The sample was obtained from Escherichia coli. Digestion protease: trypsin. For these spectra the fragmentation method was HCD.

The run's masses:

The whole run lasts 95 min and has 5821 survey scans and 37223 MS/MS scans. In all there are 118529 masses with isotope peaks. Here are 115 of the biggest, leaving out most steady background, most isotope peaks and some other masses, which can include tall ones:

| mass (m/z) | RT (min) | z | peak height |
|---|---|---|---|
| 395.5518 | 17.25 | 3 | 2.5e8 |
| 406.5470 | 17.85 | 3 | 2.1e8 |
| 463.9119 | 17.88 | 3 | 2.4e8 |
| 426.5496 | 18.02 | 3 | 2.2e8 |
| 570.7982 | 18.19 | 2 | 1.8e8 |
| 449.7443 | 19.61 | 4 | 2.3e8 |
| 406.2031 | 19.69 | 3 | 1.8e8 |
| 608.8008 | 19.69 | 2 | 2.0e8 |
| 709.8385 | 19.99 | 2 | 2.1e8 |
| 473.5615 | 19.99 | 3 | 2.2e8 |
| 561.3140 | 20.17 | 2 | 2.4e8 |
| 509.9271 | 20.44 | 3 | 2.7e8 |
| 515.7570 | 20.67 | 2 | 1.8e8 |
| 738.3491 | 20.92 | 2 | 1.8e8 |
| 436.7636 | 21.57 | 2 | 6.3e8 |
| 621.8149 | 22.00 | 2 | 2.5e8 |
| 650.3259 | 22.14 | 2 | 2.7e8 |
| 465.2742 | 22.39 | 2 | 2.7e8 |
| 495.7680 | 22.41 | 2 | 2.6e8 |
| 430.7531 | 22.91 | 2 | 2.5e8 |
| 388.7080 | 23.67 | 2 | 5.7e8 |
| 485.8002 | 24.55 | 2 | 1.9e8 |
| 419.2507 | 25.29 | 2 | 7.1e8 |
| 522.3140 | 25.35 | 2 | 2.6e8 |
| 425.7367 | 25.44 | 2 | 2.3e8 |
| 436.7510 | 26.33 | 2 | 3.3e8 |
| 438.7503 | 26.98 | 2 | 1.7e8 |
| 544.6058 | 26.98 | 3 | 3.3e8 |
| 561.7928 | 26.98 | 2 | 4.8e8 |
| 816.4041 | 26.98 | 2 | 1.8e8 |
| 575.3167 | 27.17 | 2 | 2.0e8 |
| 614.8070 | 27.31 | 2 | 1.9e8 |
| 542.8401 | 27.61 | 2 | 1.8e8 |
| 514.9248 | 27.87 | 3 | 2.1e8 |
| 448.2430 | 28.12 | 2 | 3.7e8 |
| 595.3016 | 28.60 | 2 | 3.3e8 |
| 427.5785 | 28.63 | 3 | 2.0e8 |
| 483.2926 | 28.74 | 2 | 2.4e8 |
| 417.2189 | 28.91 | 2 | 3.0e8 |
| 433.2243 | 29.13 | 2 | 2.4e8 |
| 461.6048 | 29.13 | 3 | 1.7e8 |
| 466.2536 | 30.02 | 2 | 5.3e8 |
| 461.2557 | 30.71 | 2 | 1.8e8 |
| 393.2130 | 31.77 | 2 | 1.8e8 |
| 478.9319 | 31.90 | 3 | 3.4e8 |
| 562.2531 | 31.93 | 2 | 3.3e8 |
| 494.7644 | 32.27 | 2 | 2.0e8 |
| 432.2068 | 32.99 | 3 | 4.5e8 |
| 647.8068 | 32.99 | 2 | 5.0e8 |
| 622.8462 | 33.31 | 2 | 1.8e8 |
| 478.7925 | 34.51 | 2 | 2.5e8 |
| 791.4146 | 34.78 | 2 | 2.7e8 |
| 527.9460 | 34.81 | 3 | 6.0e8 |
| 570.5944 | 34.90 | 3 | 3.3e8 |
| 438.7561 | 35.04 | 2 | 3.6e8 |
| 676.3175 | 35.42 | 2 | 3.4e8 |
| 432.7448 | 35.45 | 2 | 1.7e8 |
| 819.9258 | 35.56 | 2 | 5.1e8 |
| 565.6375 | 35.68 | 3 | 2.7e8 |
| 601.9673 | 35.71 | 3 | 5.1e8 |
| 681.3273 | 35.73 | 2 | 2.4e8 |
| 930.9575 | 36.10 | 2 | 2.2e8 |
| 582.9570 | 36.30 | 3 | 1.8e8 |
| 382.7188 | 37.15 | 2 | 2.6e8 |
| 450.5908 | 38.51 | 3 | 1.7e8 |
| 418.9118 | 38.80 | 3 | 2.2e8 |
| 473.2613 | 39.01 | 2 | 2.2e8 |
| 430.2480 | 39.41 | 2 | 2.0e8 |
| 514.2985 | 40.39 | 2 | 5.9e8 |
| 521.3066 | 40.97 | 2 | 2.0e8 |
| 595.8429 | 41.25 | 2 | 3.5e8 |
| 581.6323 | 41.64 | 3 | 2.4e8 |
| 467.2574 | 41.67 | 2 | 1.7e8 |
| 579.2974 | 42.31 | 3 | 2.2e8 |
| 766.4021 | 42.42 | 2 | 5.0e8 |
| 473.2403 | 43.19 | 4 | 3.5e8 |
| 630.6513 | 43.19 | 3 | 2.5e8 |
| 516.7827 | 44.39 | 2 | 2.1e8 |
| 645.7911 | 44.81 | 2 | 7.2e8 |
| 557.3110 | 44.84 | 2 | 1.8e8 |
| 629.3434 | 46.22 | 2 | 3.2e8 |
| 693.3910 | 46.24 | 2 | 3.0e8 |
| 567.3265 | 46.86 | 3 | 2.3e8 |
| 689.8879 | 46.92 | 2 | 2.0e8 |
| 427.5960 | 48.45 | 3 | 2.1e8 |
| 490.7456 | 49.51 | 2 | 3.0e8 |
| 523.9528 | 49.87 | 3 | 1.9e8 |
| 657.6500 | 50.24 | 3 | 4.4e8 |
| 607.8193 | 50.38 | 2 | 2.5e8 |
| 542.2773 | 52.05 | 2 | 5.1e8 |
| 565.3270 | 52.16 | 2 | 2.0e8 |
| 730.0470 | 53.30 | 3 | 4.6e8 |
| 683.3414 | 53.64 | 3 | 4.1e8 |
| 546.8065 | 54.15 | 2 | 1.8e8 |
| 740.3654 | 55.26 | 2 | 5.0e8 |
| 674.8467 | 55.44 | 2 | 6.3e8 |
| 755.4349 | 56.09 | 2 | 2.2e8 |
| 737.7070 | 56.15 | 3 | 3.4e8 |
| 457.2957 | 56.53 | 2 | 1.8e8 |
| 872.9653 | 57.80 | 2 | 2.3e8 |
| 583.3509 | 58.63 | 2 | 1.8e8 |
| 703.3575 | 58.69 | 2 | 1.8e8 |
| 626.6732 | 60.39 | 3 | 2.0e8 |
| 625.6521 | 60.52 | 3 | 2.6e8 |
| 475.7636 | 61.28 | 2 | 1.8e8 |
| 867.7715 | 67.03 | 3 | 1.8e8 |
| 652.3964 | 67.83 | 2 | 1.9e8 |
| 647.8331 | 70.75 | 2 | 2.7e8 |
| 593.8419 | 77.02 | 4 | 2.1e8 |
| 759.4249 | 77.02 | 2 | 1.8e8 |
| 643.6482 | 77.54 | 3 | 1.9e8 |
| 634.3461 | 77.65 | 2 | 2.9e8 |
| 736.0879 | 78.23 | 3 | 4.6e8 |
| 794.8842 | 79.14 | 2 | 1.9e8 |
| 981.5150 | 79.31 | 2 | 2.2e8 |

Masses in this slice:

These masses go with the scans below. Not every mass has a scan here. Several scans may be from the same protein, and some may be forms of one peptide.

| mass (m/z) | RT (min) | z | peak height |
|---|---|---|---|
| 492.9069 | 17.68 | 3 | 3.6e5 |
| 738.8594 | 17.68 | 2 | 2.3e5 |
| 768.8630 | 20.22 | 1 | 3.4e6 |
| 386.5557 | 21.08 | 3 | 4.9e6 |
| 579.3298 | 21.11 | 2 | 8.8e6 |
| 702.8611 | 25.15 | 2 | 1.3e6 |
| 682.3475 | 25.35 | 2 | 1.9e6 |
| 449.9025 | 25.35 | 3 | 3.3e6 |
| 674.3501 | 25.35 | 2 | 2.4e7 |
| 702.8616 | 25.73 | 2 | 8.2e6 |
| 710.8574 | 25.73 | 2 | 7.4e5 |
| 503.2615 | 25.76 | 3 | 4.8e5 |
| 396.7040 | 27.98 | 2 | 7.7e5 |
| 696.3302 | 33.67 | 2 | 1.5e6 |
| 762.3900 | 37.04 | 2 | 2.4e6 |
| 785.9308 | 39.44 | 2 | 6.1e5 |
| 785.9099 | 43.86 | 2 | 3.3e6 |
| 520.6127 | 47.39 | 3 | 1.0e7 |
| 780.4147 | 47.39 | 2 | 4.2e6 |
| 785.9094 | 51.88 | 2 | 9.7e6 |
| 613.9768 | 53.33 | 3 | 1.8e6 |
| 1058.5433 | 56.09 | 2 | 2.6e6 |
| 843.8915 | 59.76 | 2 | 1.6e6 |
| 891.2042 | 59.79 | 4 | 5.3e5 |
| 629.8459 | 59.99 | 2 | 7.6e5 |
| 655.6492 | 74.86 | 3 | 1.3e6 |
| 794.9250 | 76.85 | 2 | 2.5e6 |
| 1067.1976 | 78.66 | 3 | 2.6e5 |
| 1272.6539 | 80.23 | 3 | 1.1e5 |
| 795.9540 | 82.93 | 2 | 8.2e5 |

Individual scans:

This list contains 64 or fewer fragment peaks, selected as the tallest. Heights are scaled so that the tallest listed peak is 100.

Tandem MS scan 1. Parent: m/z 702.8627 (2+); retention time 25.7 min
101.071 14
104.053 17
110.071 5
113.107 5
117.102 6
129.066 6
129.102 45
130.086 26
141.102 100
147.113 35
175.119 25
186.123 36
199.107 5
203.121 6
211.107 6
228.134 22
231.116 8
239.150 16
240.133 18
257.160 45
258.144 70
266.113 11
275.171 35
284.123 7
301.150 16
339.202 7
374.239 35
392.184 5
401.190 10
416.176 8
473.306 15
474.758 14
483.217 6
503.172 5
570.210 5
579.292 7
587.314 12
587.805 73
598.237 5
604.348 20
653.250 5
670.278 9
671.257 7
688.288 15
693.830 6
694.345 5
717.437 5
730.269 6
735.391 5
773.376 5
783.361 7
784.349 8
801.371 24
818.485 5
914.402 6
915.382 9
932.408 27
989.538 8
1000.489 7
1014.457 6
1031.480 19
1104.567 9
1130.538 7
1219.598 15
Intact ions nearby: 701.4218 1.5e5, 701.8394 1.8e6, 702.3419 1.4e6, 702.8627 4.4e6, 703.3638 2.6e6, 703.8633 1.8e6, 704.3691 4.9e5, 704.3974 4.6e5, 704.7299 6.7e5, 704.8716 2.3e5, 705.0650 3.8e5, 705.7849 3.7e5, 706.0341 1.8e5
Plausible peptides:
1) (+57.02)-KDDGNTIMVVQK (0.70)
2) K(+57.02)DDGNTIMVVQK (0.20)
The doubt is over which residue is modified.
From: Outer membrane lipoprotein SlyB (slyB, P0A906)
Annotation for the leading candidate:
101.071: imm Q
104.053: imm M
129.102: y1-H2O
130.086: y1-NH3
147.113: y1
186.123: b1
203.121: internal MV-CO
228.134: internal VQ
231.116: internal MV
257.160: y2-H2O
258.144: y2-NH3
275.171: y2
284.123: b2-NH3
301.150: b2
374.239: y3
392.184: b7-H2O++
401.190: b7++
416.176: b3
473.306: y4
570.210: b5-NH3
604.348: y5
670.278: b6-H2O
671.257: b6-NH3
688.288: b6
694.345: parent-NH3++
717.437: y6
773.376: a7
783.361: b7-H2O
784.349: b7-NH3
801.371: b7
818.485: y7
914.402: b8-H2O
915.382: b8-NH3
932.408: b8
989.538: y9
1014.457: b9-NH3
1031.480: b9
1104.567: y10
1219.598: y11

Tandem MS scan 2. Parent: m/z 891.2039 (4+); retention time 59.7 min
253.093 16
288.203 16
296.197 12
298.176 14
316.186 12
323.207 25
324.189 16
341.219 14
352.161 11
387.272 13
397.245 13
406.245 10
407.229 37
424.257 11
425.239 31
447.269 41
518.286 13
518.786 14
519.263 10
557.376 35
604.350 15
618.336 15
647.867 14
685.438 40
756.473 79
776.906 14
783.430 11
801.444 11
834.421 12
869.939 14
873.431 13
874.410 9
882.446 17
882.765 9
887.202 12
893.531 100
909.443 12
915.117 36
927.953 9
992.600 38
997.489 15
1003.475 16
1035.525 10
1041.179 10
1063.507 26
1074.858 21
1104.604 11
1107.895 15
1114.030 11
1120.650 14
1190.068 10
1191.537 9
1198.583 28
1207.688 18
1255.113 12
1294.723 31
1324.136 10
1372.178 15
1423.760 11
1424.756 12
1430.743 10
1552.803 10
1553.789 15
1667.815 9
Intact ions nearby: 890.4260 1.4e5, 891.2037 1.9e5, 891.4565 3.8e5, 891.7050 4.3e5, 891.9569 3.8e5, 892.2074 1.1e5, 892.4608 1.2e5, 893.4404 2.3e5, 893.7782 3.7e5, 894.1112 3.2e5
Plausible peptides:
1) QIVTLTYPHIGNVGTNDADEESSQVHAQGLVIR (0.99)
From: Carbamoyl phosphate synthase small chain (carA, P0A6F2)
Annotation:
288.203: y2
298.176: internal TLT-H2O
316.186: internal TLT
323.207: b3-H2O
324.189: b3-NH3
341.219: b3
387.272: y3
424.257: b4-H2O
425.239: b4-NH3
447.269: y8++
518.286: b9-H2O++
518.786: b9-H2O++ iso1
519.263: internal PHIGN
557.376: y5
604.350: y11++
618.336: internal PHIGNV
647.867: y12++
685.438: y6
756.473: y7
776.906: y14++
801.444: b7-H2O
834.421: y15++
869.939: y16++
882.765: y25+++
893.531: y8
915.117: y26+++
992.600: y9
1063.507: y20++
1120.650: y10
1190.068: y23-NH3++
1198.583: y23++
1207.688: y11
1255.113: y24++
1294.723: y12
1372.178: y26++
1423.760: y13
1424.756: y13 iso1
1552.803: y14

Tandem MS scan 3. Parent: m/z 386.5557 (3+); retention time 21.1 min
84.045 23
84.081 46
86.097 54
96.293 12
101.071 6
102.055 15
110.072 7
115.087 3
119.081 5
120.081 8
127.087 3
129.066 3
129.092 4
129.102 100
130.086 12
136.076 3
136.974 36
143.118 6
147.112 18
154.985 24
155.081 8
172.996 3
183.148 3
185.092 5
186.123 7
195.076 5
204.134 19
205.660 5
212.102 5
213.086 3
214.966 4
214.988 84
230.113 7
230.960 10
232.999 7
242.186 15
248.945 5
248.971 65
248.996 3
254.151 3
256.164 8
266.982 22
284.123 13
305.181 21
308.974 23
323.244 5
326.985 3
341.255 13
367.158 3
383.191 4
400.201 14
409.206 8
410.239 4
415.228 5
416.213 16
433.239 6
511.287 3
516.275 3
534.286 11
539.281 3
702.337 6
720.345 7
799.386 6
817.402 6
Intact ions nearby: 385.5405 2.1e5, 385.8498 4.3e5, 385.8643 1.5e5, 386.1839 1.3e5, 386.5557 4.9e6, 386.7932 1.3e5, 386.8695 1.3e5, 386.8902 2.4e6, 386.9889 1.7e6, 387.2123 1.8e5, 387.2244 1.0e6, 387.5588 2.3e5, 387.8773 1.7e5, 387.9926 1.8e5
Plausible peptides:
1) LKVPGETQTGK (0.99)
From: Chaperone protein DnaJ (dnaJ, Q8XA65)
Annotation:
84.045: imm E-H2O
84.081: imm K-NH3
86.097: imm L/I
101.071: imm Q
102.055: imm E
129.102: y1-H2O
130.086: y1-NH3
147.112: y1
186.123: y2-H2O
204.134: y2
242.186: b2
254.151: internal VPG
284.123: internal PGE
305.181: y3
323.244: b3-H2O
341.255: b3
383.191: internal VPGE
400.201: y8-H2O++
409.206: y8++
415.228: y4-H2O
416.213: y4-NH3
433.239: y4
516.275: y5-H2O
534.286: y5
702.337: y7-H2O
720.345: y7
799.386: y8-H2O
817.402: y8

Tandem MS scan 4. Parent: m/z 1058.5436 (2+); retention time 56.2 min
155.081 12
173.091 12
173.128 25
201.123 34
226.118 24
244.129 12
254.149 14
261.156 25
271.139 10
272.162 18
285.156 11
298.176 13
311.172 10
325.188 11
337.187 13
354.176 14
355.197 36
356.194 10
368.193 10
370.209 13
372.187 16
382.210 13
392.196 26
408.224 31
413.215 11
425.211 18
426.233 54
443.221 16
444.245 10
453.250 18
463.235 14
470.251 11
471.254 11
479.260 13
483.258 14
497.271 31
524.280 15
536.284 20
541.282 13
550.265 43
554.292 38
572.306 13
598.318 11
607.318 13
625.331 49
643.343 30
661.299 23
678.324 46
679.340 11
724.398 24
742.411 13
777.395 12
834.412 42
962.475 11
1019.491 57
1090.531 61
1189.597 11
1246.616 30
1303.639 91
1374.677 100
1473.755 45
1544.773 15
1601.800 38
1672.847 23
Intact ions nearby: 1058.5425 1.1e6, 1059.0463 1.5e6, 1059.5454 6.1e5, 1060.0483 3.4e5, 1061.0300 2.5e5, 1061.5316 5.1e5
Plausible peptides:
1) SLATAAGAVAGGVAGQGVQSAMNK (0.99)
From: Outer membrane lipoprotein SlyB (slyB, P0A906)
Annotation:
155.081: internal AT-H2O
173.091: internal AT
173.128: a2
201.123: b2
244.129: y2-NH3
254.149: b3-H2O
261.156: y2
271.139: internal AAGA
272.162: b3
285.156: internal QGV
355.197: b4-H2O
356.194: internal VAGQ
372.187: internal GVQS
392.196: y3
413.215: internal QGVQ
426.233: b5-H2O
444.245: b5
463.235: y4
497.271: b6-H2O
550.265: y5
554.292: b7-H2O
572.306: b7
625.331: b8-H2O
643.343: b8
661.299: y6-NH3
678.324: y6
679.340: y15-NH3++
724.398: b9-H2O
742.411: b9
777.395: y7
834.412: y8
962.475: y9
1019.491: y10
1090.531: y11
1189.597: y12
1246.616: y13
1303.639: y14
1374.677: y15
1473.755: y16
1544.773: y17
1601.800: y18
1672.847: y19

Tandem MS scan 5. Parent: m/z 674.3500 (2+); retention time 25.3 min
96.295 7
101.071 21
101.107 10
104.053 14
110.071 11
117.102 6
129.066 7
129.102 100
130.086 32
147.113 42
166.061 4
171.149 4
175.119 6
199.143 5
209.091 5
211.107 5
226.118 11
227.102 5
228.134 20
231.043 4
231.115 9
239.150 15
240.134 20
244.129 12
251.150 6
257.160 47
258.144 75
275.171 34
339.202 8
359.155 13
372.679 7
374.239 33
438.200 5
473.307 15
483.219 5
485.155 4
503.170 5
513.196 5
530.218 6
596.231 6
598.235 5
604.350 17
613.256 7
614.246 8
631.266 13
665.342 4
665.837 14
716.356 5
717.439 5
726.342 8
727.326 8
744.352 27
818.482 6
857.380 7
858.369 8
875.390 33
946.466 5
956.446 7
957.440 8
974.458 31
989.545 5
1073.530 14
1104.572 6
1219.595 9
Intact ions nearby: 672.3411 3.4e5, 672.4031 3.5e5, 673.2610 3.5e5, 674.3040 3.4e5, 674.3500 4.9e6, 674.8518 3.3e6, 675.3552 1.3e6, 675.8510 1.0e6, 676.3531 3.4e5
Plausible peptides:
1) KDDGNTIMVVQK (0.99)
From: Outer membrane lipoprotein SlyB (slyB, P0A906)
Annotation:
101.071: imm Q
101.107: a1
104.053: imm M
129.102: y1-H2O
130.086: y1-NH3
147.113: y1
171.149: internal VV-CO
199.143: internal VV
226.118: b2-H2O
227.102: b2-NH3
228.134: internal VQ
231.115: internal MV
244.129: b2
257.160: y2-H2O
258.144: y2-NH3
275.171: y2
359.155: b3
372.679: b7++
374.239: y3
438.200: b8++
473.307: y4
513.196: b5-NH3
530.218: b5
604.350: y5
613.256: b6-H2O
614.246: b6-NH3
631.266: b6
665.342: parent-H2O++
665.837: parent-NH3++
716.356: a7
717.439: y6
726.342: b7-H2O
727.326: b7-NH3
744.352: b7
818.482: y7
857.380: b8-H2O
858.369: b8-NH3
875.390: b8
946.466: a9
956.446: b9-H2O
957.440: b9-NH3
974.458: b9
989.545: y9
1073.530: b10
1104.572: y10
1219.595: y11

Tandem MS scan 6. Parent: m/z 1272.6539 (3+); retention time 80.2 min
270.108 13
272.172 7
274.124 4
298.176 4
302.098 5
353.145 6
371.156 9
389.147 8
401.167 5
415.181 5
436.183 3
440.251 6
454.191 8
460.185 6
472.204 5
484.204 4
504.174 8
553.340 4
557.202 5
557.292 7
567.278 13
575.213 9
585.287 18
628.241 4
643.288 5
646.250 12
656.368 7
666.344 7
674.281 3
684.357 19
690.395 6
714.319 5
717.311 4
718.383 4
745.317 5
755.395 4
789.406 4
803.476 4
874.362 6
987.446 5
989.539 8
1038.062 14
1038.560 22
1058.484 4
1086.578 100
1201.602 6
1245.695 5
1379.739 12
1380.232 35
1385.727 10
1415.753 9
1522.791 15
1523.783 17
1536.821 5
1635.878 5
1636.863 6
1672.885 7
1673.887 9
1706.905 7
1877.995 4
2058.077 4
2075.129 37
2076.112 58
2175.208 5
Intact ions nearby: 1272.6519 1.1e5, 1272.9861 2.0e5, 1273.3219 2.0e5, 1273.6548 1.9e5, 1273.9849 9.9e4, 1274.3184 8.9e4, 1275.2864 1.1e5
Plausible peptides:
1) AC(+57.02)LDDAVELAPGDTTLVPTGLAIHIADPSLAAMMLPR (0.99)
From: Deoxyuridine 5'-triphosphate nucleotidohydrolase (dut, P64007)
Annotation:
270.108: internal PGD
272.172: y2
274.124: internal C(+57.02)L
298.176: internal VPT
302.098: internal DDA
371.156: internal PGDT
389.147: internal C(+57.02)LD
401.167: internal DDAV
415.181: internal LDDA
440.251: internal PTGLA
460.185: b4
472.204: internal PGDTT
504.174: internal C(+57.02)LDD
557.202: b5-H2O
575.213: b5
585.287: internal PGDTTL
628.241: b6-H2O
646.250: b6
684.357: y13-H2O++
718.383: y6
745.317: b7
789.406: y7
874.362: b8
987.446: b9
989.539: y9
1038.062: y20++
1038.560: y20++ iso1
1058.484: b10
1086.578: y10
1201.602: y11
1379.739: y27++
1380.232: y27++ iso1
1385.727: y13
1522.791: y14
1523.783: y14 iso1
1635.878: y15
1706.905: y16
2058.077: y20-NH3
2075.129: y20

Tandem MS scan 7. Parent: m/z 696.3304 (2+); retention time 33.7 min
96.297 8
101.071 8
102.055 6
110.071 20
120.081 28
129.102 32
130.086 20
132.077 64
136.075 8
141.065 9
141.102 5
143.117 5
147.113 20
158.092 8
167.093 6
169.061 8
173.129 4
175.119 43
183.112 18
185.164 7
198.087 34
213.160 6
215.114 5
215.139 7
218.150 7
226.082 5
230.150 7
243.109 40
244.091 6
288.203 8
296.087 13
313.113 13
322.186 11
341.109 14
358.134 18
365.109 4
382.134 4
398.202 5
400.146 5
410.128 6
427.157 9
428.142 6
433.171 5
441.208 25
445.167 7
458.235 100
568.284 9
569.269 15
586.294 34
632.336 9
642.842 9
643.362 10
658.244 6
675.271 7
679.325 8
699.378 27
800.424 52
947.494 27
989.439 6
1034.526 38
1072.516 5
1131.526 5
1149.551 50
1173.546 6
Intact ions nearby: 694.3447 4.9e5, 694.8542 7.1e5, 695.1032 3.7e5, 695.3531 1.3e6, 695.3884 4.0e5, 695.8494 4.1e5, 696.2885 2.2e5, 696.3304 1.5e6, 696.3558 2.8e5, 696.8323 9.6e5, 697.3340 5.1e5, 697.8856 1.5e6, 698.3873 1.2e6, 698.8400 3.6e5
Plausible peptides:
1) (+57.02)-GQDSFTIQPGER (0.60)
From: Deoxyuridine 5'-triphosphate nucleotidohydrolase (dut, P64007), if the peptide is right
Annotation:
101.071: imm Q
102.055: imm E
120.081: imm F
158.092: y1-NH3
175.119: y1
215.114: a2
215.139: internal TI
226.082: b2-NH3
243.109: b2
244.091: internal QD
341.109: b3-NH3
358.134: b3
427.157: b4-H2O
428.142: b4-NH3
441.208: y4-NH3
445.167: b4
458.235: y4
568.284: y5-H2O
569.269: y5-NH3
586.294: y5
675.271: b6-H2O
699.378: y6
800.424: y7
947.494: y8
1034.526: y9
1149.551: y10

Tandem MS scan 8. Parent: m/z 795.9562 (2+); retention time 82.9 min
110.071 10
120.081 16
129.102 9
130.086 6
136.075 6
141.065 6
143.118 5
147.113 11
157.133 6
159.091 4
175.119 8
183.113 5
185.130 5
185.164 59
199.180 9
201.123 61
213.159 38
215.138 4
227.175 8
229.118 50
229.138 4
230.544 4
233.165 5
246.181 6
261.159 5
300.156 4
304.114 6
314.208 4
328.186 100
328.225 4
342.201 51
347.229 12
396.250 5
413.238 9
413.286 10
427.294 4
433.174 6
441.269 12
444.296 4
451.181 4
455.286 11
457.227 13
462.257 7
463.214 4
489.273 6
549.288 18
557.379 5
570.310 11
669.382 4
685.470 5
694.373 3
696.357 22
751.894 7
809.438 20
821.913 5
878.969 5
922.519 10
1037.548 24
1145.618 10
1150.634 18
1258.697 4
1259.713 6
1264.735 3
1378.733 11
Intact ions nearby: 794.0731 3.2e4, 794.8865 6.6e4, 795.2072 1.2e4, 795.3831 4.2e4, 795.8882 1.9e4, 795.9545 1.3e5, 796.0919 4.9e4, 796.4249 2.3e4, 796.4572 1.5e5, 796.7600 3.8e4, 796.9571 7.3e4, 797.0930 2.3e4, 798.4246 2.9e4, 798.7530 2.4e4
Plausible peptides:
1) VLDIIDILFSDTVK (0.99)
From: Polyphosphate kinase (ppk, P0A7B2)
Annotation:
120.081: imm F
129.102: y1-H2O
130.086: y1-NH3
147.113: y1
183.113: internal TV-H2O
185.164: a2
199.180: internal II-CO
201.123: internal TV
213.159: b2
227.175: internal II
229.118: internal LD
233.165: internal LF-CO
246.181: y2
261.159: internal LF
304.114: internal SDT
328.186: b3
342.201: internal LDI
347.229: y3
441.269: b4
451.181: internal FSDT
455.286: internal LDII
457.227: internal DIID
462.257: y4
489.273: internal DILF
549.288: y5
669.382: b6
696.357: y6
809.438: y7
922.519: y8
1037.548: y9
1150.634: y10
1378.733: y12

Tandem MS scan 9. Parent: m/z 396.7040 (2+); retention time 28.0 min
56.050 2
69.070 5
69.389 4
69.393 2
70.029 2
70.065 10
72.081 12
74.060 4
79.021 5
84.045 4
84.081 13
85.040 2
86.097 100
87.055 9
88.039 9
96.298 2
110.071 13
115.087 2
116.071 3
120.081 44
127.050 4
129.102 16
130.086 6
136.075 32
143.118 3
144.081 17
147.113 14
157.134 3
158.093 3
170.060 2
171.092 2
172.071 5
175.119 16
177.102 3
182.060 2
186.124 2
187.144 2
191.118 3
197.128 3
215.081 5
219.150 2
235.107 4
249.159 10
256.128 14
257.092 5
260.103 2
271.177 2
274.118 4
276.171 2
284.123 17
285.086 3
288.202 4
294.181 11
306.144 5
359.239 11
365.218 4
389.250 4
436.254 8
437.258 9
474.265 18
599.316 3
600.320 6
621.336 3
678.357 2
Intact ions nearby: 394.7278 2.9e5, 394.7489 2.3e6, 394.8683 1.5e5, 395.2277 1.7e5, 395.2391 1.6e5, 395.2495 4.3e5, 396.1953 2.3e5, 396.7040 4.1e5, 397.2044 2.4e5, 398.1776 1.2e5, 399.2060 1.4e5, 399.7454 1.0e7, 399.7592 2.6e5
Plausible peptides:
1) NGFDAIR (0.60)
2) NGFDALR (0.35)
Leucine and isoleucine cannot be told apart here.
From: Polyphosphate kinase (ppk, P0A7B2) (or a close relative)
Annotation for the leading candidate:
86.097: imm L/I
87.055: a1
88.039: imm D
120.081: imm F
158.093: y1-NH3
172.071: b2
175.119: y1
271.177: y2-NH3
288.202: y2
359.239: y3
474.265: y4
621.336: y5
678.357: y6

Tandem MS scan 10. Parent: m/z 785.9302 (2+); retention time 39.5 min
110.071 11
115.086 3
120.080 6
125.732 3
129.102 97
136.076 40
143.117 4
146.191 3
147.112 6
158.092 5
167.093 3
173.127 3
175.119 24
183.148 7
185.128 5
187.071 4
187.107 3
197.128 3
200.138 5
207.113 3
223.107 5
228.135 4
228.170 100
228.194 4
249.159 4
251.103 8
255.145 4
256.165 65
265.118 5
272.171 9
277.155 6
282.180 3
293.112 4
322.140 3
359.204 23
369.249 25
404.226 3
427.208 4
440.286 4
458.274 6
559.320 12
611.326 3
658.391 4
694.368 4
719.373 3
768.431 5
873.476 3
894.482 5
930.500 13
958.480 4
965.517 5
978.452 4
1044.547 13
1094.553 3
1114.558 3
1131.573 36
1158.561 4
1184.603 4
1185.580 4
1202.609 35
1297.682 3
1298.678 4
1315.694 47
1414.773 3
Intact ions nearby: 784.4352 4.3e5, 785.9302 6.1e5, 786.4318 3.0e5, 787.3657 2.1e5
Plausible peptides:
1) (+57.02)-VVLASNGSQVTVSPR (0.85)
From: Outer membrane lipoprotein SlyB (slyB, P0A906)
Annotation:
129.102: a1
158.092: y1-NH3
175.119: y1
185.128: internal LA
187.107: internal VS
200.138: internal QV-CO
228.135: internal QV
228.170: a2
255.145: y2-NH3
256.165: b2
272.171: y2
359.204: y3
369.249: b3
440.286: b4
458.274: y4
559.320: y5
658.391: y6
768.431: y7-H2O
873.476: y8
930.500: y9
1044.547: y10
1114.558: y11-NH3
1131.573: y11
1184.603: y12-H2O
1185.580: y12-NH3
1202.609: y12
1297.682: y13-H2O
1298.678: y13-NH3
1315.694: y13
1414.773: y14

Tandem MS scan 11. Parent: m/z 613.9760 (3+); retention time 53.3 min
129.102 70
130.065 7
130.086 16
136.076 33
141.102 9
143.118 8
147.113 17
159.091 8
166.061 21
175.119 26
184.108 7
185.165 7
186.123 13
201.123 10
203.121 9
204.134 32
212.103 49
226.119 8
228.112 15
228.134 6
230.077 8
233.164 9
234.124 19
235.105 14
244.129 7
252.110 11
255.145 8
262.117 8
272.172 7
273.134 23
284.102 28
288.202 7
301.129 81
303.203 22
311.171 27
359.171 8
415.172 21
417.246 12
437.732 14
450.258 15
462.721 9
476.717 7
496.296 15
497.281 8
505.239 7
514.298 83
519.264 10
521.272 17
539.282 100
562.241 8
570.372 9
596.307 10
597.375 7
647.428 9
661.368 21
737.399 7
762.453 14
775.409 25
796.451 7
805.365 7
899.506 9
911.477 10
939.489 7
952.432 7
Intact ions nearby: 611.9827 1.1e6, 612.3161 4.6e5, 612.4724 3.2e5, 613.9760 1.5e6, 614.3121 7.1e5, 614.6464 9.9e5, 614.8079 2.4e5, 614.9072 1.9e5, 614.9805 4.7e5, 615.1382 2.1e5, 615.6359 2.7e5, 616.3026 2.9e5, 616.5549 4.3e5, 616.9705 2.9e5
Plausible peptides:
1) YHNFKDFINFPNVGK (0.99)
From: Polyphosphate kinase (ppk, P0A7B2)
Annotation:
129.102: y1-H2O
130.086: y1-NH3
136.076: imm Y
147.113: y1
186.123: y2-H2O
204.134: y2
273.134: a2
301.129: b2
303.203: y3
311.171: internal PNV
359.171: internal NFP
415.172: b3
417.246: y4
476.717: b7++
505.239: internal NFKD
514.298: y5
562.241: b4
661.368: y6
775.409: y7
805.365: b6
952.432: b7

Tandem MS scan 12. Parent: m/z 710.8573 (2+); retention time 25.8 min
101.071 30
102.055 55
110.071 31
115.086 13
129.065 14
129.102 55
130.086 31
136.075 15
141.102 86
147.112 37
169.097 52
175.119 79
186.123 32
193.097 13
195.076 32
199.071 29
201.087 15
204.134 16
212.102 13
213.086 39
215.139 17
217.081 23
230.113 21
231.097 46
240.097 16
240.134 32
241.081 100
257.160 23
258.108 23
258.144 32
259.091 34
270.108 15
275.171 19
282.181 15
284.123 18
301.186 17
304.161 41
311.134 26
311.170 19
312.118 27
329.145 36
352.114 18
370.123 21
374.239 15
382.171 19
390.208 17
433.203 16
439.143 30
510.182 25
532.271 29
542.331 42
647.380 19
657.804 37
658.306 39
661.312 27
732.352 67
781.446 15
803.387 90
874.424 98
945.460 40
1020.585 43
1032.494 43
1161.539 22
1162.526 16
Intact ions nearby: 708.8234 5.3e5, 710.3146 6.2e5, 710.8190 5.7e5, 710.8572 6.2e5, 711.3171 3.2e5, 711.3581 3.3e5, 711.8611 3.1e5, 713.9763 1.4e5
Plausible peptides:
1) (+57.02)-KDDGNTIM(+15.99)VVQK (0.20)
2) K(+57.02)DDGNTIM(+15.99)VVQK (0.15)
The doubt is over which residue is modified.
From: Outer membrane lipoprotein SlyB (slyB, P0A906), if the peptide is right
Annotation for the leading candidate:
101.071: imm Q
129.102: y1-H2O
130.086: y1-NH3
147.112: y1
186.123: b1
257.160: y2-H2O
258.144: y2-NH3
275.171: y2
284.123: b2-NH3
374.239: y3

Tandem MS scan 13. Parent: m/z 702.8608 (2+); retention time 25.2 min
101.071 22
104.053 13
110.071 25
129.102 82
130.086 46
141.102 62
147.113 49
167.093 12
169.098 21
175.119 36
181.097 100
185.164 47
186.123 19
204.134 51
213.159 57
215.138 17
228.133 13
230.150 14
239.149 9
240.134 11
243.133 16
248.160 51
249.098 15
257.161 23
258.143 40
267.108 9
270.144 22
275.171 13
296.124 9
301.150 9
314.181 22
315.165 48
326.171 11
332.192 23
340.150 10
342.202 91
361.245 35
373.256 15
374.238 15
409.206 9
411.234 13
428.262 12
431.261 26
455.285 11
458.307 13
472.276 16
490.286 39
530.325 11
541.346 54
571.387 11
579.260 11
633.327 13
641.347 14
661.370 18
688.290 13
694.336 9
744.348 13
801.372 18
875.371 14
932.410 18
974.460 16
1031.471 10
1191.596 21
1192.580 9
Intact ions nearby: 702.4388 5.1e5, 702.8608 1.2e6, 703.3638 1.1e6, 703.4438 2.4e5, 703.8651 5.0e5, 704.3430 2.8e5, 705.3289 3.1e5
Plausible peptides:
1) K(+57.02)DDGNTIMVVQK (0.30)
From: Outer membrane lipoprotein SlyB (slyB, P0A906), if the peptide is right
Annotation:
101.071: imm Q
104.053: imm M
129.102: y1-H2O
130.086: y1-NH3
147.113: y1
257.161: y2-H2O
258.143: y2-NH3
275.171: y2
301.150: b2
374.238: y3
688.290: b6
801.372: b7
932.410: b8
1031.471: b9

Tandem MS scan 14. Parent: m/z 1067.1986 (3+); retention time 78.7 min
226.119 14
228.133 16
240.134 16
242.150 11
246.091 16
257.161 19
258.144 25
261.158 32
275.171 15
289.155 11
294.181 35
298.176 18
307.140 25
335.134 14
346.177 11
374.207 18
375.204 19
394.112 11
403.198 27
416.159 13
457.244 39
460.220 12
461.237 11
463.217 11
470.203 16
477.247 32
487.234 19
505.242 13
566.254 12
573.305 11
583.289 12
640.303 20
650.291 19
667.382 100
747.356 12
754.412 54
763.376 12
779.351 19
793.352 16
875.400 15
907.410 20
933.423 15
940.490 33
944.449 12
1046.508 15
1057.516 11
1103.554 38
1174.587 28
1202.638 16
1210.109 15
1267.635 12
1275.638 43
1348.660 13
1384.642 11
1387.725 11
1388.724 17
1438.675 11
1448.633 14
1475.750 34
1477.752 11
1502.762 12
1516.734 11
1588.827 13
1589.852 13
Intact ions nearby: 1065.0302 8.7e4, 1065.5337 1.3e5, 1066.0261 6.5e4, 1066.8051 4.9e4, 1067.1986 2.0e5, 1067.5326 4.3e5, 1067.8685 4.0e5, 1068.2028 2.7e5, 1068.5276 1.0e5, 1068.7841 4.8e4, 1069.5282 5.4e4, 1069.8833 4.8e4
Plausible peptides:
1) GLGGGYYLWNDATDKLSITAYWSPLYFK (0.99)
From: MltA-interacting protein (mipA, P0A908)
Annotation:
228.133: b3
294.181: y2
298.176: internal SPL
335.134: internal GGGY
374.207: internal PLY
457.244: y3
461.237: internal SPLY
477.247: a6
487.234: b6-H2O
505.242: b6
650.291: b7-H2O
667.382: y5
754.412: y6
763.376: b8-H2O
940.490: y7
1103.554: y8
1174.587: y9
1210.109: y20++
1275.638: y10
1388.724: y11
1475.750: y12
1588.827: y13

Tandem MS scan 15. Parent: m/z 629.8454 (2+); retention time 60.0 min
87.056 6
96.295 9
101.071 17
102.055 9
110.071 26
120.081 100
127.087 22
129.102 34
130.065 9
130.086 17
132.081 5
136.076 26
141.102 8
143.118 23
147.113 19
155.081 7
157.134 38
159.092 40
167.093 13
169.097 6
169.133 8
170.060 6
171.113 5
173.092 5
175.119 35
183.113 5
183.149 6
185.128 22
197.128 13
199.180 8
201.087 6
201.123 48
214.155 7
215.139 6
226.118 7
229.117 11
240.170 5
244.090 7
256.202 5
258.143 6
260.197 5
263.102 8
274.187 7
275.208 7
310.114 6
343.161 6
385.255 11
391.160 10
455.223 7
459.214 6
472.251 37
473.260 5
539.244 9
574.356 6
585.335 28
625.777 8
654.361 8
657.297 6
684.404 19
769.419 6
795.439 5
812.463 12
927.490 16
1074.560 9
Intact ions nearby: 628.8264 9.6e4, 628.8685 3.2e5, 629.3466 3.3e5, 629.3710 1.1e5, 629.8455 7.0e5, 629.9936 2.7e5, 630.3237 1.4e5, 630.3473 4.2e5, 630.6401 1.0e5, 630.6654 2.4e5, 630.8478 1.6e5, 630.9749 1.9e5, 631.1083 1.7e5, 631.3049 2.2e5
Plausible peptides:
1) ALFDQVLPAER (0.99)
From: Ion-translocating oxidoreductase complex subunit G (rsxG, P58345)
Annotation:
101.071: imm Q
102.055: imm E
120.081: imm F
157.134: a2
175.119: y1
185.128: b2
343.161: internal DQV
391.160: internal FDQ
455.223: y4-NH3
472.251: y4
585.335: y5
684.404: y6
769.419: b7-H2O
795.439: y7-NH3
812.463: y7
927.490: y8
1074.560: y9

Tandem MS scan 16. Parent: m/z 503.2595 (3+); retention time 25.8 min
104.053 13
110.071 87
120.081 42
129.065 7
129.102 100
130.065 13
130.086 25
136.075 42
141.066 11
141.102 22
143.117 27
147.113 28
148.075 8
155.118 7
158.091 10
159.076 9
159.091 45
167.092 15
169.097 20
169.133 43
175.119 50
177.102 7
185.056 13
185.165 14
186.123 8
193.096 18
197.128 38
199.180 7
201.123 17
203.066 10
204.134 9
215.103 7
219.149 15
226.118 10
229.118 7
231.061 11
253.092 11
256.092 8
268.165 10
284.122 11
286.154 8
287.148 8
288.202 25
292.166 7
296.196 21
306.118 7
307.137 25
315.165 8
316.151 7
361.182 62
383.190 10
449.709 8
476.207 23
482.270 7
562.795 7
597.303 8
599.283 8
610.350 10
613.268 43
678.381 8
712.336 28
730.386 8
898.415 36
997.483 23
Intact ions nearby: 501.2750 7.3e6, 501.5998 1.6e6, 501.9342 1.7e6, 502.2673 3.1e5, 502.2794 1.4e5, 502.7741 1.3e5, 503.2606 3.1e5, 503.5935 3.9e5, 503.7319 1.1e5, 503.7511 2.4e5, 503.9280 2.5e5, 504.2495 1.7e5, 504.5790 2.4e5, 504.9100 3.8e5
Plausible peptides:
1) KDAPVVWVHDGER (0.99)
From: Molybdenum cofactor guanylyltransferase (mobA, P32173)
Annotation:
110.071: imm H
158.091: y1-NH3
159.091: imm W
175.119: y1
226.118: b2-H2O
268.165: internal APV
284.122: internal DAP
296.196: internal PVV
307.137: y5++
315.165: b3
361.182: y3
383.190: internal DAPV
449.709: y7++
476.207: y4
597.303: y10++
610.350: b6
613.268: y5
712.336: y6
898.415: y7
997.483: y8

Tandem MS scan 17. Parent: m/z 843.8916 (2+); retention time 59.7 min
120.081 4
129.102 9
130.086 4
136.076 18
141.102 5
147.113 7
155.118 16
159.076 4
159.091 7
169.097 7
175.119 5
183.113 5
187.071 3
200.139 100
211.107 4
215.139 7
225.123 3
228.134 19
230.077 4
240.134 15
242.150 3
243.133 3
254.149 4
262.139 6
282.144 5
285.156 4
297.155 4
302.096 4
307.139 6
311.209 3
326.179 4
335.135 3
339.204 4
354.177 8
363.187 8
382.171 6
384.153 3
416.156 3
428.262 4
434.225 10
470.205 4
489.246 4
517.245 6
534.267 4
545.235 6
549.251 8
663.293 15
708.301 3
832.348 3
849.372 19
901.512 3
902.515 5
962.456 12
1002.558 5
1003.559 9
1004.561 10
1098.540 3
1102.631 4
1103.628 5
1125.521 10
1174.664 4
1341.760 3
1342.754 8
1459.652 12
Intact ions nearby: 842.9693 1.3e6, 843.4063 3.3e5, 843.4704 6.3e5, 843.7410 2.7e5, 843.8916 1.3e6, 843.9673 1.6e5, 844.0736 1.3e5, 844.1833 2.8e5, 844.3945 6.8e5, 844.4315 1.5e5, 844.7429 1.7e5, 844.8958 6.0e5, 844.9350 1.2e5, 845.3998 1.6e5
Plausible peptides:
1) (+57.02)-GLGGGYYLWNDATDK (0.45)
From: MltA-interacting protein (mipA, P0A908), if the peptide is right
Annotation:
129.102: y1-H2O
130.086: y1-NH3
136.076: imm Y
147.113: y1
159.076: internal DA-CO
159.091: imm W
187.071: internal DA
200.139: a2
228.134: b2
230.077: internal ND
262.139: y2
285.156: b3
335.135: internal GGGY
363.187: y3
384.153: internal GYY
416.156: internal WND
434.225: y4
549.251: y5
663.293: y6
832.348: y7-NH3
849.372: y7
962.456: y8
1125.521: y9
1459.652: y13

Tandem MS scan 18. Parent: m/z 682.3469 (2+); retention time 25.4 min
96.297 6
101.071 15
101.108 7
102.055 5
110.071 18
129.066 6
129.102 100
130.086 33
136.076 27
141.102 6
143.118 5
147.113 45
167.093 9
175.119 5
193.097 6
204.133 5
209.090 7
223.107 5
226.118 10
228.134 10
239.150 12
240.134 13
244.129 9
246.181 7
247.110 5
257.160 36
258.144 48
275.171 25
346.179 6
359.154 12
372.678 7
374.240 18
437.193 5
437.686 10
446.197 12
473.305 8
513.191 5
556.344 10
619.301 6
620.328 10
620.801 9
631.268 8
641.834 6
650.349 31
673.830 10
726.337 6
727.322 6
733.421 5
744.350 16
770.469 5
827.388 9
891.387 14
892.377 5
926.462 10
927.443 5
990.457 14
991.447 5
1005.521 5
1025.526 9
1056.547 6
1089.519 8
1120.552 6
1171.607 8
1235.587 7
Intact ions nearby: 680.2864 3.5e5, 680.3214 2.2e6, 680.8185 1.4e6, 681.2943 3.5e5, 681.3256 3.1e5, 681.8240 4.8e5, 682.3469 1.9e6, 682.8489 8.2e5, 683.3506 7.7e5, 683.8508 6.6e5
Compared with scan 5, the neutral mass is about 15.99 Da heavier. The peaks in common include scan 5's b3, b6, b7, b7++, y1, y2, y3 and y4. Moved by the same mass, divided by the ion's charge: that scan's b8 to 891.387, b8++ to 446.197, b9 to 990.457, b10 to 1089.519, y6 to 733.421.
Plausible peptides:
1) KDDGNTIM(+15.99)VVQK (0.99)
From: Outer membrane lipoprotein SlyB (slyB, P0A906)
Annotation:
101.071: imm Q
101.108: a1
129.102: y1-H2O
130.086: y1-NH3
147.113: y1
226.118: b2-H2O
228.134: internal VQ
244.129: b2
247.110: internal M(+15.99)V
257.160: y2-H2O
258.144: y2-NH3
275.171: y2
346.179: internal M(+15.99)VV
359.154: b3
372.678: b7++
374.240: y3
437.193: b8-H2O++
437.686: b8-NH3++
446.197: b8++
473.305: y4
513.191: b5-NH3
556.344: y5-CH4SO
631.268: b6
650.349: parent-CH4SO++
673.830: parent-NH3++
726.337: b7-H2O
727.322: b7-NH3
733.421: y6
744.350: b7
770.469: y7-CH4SO
827.388: b8-CH4SO
891.387: b8
990.457: b9
1005.521: y9
1025.526: b10-CH4SO
1089.519: b10
1120.552: y10
1235.587: y11

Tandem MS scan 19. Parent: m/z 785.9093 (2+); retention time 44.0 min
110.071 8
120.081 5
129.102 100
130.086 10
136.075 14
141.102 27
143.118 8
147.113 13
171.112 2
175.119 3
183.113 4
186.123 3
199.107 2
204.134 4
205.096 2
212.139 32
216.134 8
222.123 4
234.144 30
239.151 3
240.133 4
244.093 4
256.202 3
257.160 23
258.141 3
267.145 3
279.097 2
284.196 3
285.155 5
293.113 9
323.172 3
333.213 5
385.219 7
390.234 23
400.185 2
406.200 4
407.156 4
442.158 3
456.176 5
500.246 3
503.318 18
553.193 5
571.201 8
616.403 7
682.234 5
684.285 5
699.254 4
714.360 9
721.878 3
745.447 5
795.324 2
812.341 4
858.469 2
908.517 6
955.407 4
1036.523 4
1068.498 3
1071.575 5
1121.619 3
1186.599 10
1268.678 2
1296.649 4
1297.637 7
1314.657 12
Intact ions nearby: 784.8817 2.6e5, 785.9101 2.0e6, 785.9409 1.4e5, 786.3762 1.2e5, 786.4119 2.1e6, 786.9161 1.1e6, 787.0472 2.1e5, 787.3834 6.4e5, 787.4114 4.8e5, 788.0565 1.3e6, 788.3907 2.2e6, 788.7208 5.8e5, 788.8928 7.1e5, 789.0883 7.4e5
Plausible peptides:
1) (+57.02)-AKQDYYEILGVSK (0.85)
From: Chaperone protein DnaJ (dnaJ, Q8XA65)
Annotation:
129.102: y1-H2O
130.086: y1-NH3
136.075: imm Y
143.118: internal LG-CO
147.113: y1
171.112: internal LG
216.134: y2-H2O
234.144: y2
239.151: b2-H2O
240.133: b2-NH3
244.093: internal QD
257.160: b2
279.097: internal DY
284.196: internal ILG
293.113: internal YE
333.213: y3
385.219: b3
390.234: y4
406.200: internal YEI
407.156: internal QDY
442.158: internal DYY
456.176: internal YYE
500.246: b4
503.318: y5
571.201: internal DYYE
616.403: y6
721.878: y12++
745.447: y7
955.407: b7
1068.498: b8
1071.575: y9
1186.599: y10
1296.649: y11-H2O
1297.637: y11-NH3
1314.657: y11

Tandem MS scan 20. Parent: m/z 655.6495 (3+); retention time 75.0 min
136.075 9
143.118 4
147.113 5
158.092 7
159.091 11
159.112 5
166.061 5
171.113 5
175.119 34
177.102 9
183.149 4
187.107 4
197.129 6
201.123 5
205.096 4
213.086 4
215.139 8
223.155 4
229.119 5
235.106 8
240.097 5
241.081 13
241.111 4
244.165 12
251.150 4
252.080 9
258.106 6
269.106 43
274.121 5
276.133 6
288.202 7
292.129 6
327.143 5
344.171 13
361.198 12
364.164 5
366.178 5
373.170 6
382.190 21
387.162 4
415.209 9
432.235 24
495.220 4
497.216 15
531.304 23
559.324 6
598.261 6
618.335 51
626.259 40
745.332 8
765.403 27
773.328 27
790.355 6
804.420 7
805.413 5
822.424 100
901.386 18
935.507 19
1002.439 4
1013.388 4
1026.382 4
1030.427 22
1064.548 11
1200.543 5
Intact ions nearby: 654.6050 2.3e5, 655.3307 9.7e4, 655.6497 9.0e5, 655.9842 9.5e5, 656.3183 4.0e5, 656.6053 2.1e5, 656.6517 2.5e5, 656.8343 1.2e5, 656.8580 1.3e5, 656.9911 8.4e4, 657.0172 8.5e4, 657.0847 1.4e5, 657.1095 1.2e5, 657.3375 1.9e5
Plausible peptides:
1) MHIDEFQELGFSVAWR (0.99)
From: Uncharacterized protein YggL (yggL, P38521)
Annotation:
143.118: internal LG-CO
158.092: y1-NH3
159.091: imm W
159.112: internal SV-CO
171.113: internal LG
175.119: y1
177.102: internal GF-CO
187.107: internal SV
201.123: internal ID-CO
205.096: internal GF
223.155: internal HI-CO
229.119: internal ID
235.106: internal FS
240.097: internal QE-H2O
241.111: a2
251.150: internal HI
258.106: internal QE
269.106: b2
276.133: internal FQ
292.129: internal GFS
344.171: y2-NH3
361.198: y2
366.178: internal HID
382.190: b3
415.209: y3-NH3
432.235: y3
495.220: internal HIDE
497.216: b4
531.304: y4
598.261: a5
618.335: y5
626.259: b5
745.332: a6
765.403: y6
773.328: b6
804.420: y7-H2O
822.424: y7
901.386: b7
935.507: y8
1002.439: a8
1030.427: b8
1064.548: y9
1200.543: b10

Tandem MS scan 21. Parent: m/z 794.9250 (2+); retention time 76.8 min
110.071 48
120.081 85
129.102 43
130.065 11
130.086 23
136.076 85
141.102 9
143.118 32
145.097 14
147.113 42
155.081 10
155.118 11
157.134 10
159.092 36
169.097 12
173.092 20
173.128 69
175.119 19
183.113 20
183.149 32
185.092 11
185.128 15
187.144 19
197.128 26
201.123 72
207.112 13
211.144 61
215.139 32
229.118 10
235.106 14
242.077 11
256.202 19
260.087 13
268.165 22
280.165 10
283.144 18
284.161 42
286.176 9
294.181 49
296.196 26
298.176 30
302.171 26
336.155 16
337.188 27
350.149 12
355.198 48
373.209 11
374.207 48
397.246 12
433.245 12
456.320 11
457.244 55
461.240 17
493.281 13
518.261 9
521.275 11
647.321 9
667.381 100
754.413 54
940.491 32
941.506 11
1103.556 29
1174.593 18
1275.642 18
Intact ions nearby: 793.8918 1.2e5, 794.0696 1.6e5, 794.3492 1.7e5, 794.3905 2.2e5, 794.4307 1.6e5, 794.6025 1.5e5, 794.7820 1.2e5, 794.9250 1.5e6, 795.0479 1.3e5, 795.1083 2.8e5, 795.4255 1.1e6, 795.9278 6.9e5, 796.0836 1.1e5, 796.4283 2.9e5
Against scan 14, this peptide measures about 1610.74 Da lighter. Shared peaks include that scan's y2, y3, y5, y6, y7, y8, y9 and y10.
Plausible peptides:
1) LSITAYWSPLYFK (0.99)
From: MltA-interacting protein (mipA, P0A908)
Annotation:
120.081: imm F
129.102: y1-H2O
130.086: y1-NH3
136.076: imm Y
145.097: internal TA-CO
147.113: y1
155.081: internal TA-H2O
159.092: imm W
173.092: internal TA
173.128: a2
183.113: b2-H2O
183.149: internal PL-CO
185.092: internal SP
187.144: internal IT-CO
197.128: internal IT-H2O
201.123: b2
207.112: internal AY-CO
211.144: internal PL
215.139: internal IT
235.106: internal AY
268.165: internal ITA-H2O
280.165: internal SPL-H2O
284.161: internal SIT-H2O
286.176: internal ITA
294.181: y2
296.196: b3-H2O
298.176: internal SPL
302.171: internal SIT
336.155: internal TAY
350.149: internal YW
373.209: internal SITA
374.207: internal PLY
397.246: b4-H2O
457.244: y3
461.240: internal SPLY
521.275: internal PLYF
667.381: y5
754.413: y6
940.491: y7
1103.556: y8
1174.593: y9
1275.642: y10

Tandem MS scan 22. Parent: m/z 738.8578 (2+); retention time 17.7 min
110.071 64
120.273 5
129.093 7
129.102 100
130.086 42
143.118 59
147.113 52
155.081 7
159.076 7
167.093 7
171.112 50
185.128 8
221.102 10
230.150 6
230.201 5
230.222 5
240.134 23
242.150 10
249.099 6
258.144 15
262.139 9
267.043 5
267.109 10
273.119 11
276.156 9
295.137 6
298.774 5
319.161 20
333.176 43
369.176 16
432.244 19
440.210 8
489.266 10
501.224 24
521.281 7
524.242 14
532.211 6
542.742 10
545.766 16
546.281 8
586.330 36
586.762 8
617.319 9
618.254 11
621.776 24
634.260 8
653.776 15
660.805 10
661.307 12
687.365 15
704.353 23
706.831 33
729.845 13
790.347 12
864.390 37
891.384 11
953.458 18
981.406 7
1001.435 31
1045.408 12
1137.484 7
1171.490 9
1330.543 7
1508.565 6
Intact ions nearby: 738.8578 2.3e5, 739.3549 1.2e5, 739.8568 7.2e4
Plausible peptides:
1) (+57.02)-VTEHHETPGLGDK (0.85)
From: Ion-translocating oxidoreductase complex subunit G (rsxG, P58345)
Annotation:
110.071: imm H
129.102: a1
130.086: y1-NH3
143.118: internal GL-CO
147.113: y1
155.081: internal PG
171.112: internal GL
230.150: a2
240.134: b2-H2O
249.099: internal EH-H2O
258.144: b2
262.139: y2
267.109: internal EH
319.161: y3
369.176: b3-H2O
432.244: y4
440.210: internal PGLGD
489.266: y5
524.242: b4
545.766: y10++
660.805: y12++
661.307: b5
687.365: y7
729.845: parent-H2O++
790.347: b6
891.384: b7
953.458: y9

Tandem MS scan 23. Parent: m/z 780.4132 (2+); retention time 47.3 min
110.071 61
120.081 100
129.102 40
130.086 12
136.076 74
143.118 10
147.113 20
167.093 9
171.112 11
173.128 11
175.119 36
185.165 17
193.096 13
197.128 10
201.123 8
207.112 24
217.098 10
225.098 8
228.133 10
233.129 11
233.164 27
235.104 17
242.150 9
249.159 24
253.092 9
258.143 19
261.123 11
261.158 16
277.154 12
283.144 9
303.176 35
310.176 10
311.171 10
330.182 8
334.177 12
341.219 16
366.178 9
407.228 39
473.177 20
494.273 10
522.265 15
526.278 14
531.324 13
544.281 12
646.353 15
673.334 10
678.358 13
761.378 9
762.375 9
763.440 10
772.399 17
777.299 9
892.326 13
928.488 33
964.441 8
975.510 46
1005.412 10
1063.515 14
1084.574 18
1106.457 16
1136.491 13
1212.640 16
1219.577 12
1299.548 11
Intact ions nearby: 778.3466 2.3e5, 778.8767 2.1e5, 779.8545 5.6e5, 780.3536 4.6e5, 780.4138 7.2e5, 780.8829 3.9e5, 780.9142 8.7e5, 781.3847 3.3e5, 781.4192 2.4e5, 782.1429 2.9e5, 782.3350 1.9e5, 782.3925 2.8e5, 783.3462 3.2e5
Plausible peptides:
1) FSLGAGVGVVEHPYK (0.99)
From: MltA-interacting protein (mipA, P0A908)
Annotation:
110.071: imm H
120.081: imm F
129.102: y1-H2O
130.086: y1-NH3
136.076: imm Y
143.118: internal LG-CO
147.113: y1
171.112: internal LG
173.128: internal SL-CO
201.123: internal SL
207.112: a2
217.098: b2-H2O
228.133: internal AGV
233.129: internal PY-CO
235.104: b2
242.150: internal LGA
258.143: internal SLG
261.123: internal PY
310.176: y2
330.182: b3-H2O
366.178: internal VEH
407.228: y3
526.278: y4-H2O
544.281: y4
673.334: y5
772.399: y6
928.488: y8
1084.574: y10
1212.640: y12

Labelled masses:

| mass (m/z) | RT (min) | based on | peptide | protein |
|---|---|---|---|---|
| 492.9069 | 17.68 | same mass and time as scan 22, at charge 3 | (+57.02)-VTEHHETPGLGDK | rsxG |
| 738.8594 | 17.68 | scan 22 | (+57.02)-VTEHHETPGLGDK | rsxG |
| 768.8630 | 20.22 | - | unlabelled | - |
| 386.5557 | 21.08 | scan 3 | LKVPGETQTGK | dnaJ |
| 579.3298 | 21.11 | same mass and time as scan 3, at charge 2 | LKVPGETQTGK | dnaJ |
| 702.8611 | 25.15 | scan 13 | K(+57.02)DDGNTIMVVQK (only a guess) | slyB, if the peptide is right |
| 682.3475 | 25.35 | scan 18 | KDDGNTIM(+15.99)VVQK | slyB |
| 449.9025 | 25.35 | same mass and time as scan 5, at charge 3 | KDDGNTIMVVQK | slyB |
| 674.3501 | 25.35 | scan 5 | KDDGNTIMVVQK | slyB |
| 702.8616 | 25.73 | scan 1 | (+57.02)-KDDGNTIMVVQK (site uncertain) | slyB |
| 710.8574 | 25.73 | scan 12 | (+57.02)-KDDGNTIM(+15.99)VVQK (only a guess) | slyB, if the peptide is right |
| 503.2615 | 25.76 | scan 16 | KDAPVVWVHDGER | mobA |
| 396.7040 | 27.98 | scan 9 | NGFDAIR (I or L uncertain) | ppk (or a close relative) |
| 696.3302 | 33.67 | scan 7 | (+57.02)-GQDSFTIQPGER (uncertain) | dut, if the peptide is right |
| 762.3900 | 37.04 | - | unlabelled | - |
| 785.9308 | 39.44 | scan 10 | (+57.02)-VVLASNGSQVTVSPR | slyB |
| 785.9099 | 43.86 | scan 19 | (+57.02)-AKQDYYEILGVSK | dnaJ |
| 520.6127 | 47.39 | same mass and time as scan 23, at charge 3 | FSLGAGVGVVEHPYK | mipA |
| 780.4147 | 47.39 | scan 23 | FSLGAGVGVVEHPYK | mipA |
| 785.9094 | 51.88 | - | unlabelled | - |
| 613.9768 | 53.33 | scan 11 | YHNFKDFINFPNVGK | ppk |
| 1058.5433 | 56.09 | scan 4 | SLATAAGAVAGGVAGQGVQSAMNK | slyB |
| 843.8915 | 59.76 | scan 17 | (+57.02)-GLGGGYYLWNDATDK (only a guess) | mipA, if the peptide is right |
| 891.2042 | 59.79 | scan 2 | QIVTLTYPHIGNVGTNDADEESSQVHAQGLVIR | carA |
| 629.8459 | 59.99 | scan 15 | ALFDQVLPAER | rsxG |
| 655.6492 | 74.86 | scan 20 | MHIDEFQELGFSVAWR | yggL |
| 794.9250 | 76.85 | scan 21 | LSITAYWSPLYFK | mipA |
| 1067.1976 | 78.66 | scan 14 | GLGGGYYLWNDATDKLSITAYWSPLYFK | mipA |
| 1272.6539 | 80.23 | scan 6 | AC(+57.02)LDDAVELAPGDTTLVPTGLAIHIADPSLAAMMLPR | dut |
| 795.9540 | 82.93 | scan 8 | VLDIIDILFSDTVK | ppk |

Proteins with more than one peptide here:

- Scans 1, 4, 5, 10 and 18: 3 peptides of Outer membrane lipoprotein SlyB (slyB, P0A906). These scans cover residues 85-108, 118-129 and 141-155 of its 155 residues. Scans 12 and 13 may belong here too.
- Scans 3 and 19: 2 peptides of Chaperone protein DnaJ (dnaJ, Q8XA65). These scans cover residues 2-14 and 291-301 of its 376 residues.
- Scans 8, 9 and 11: 3 peptides of Polyphosphate kinase (ppk, P0A7B2). These scans cover residues 294-308, 331-337 and 637-650 of its 688 residues. 1 of the peptides could also come from a close relative.
- Scans 14, 21 and 23: 3 peptides of MltA-interacting protein (mipA, P0A908). These scans cover residues 26-40 and 63-90 of its 248 residues. Scan 17 may belong here too.
- Scans 15 and 22: 2 peptides of Ion-translocating oxidoreductase complex subunit G (rsxG, P58345). These scans cover residues 44-54 and 121-133 of its 206 residues.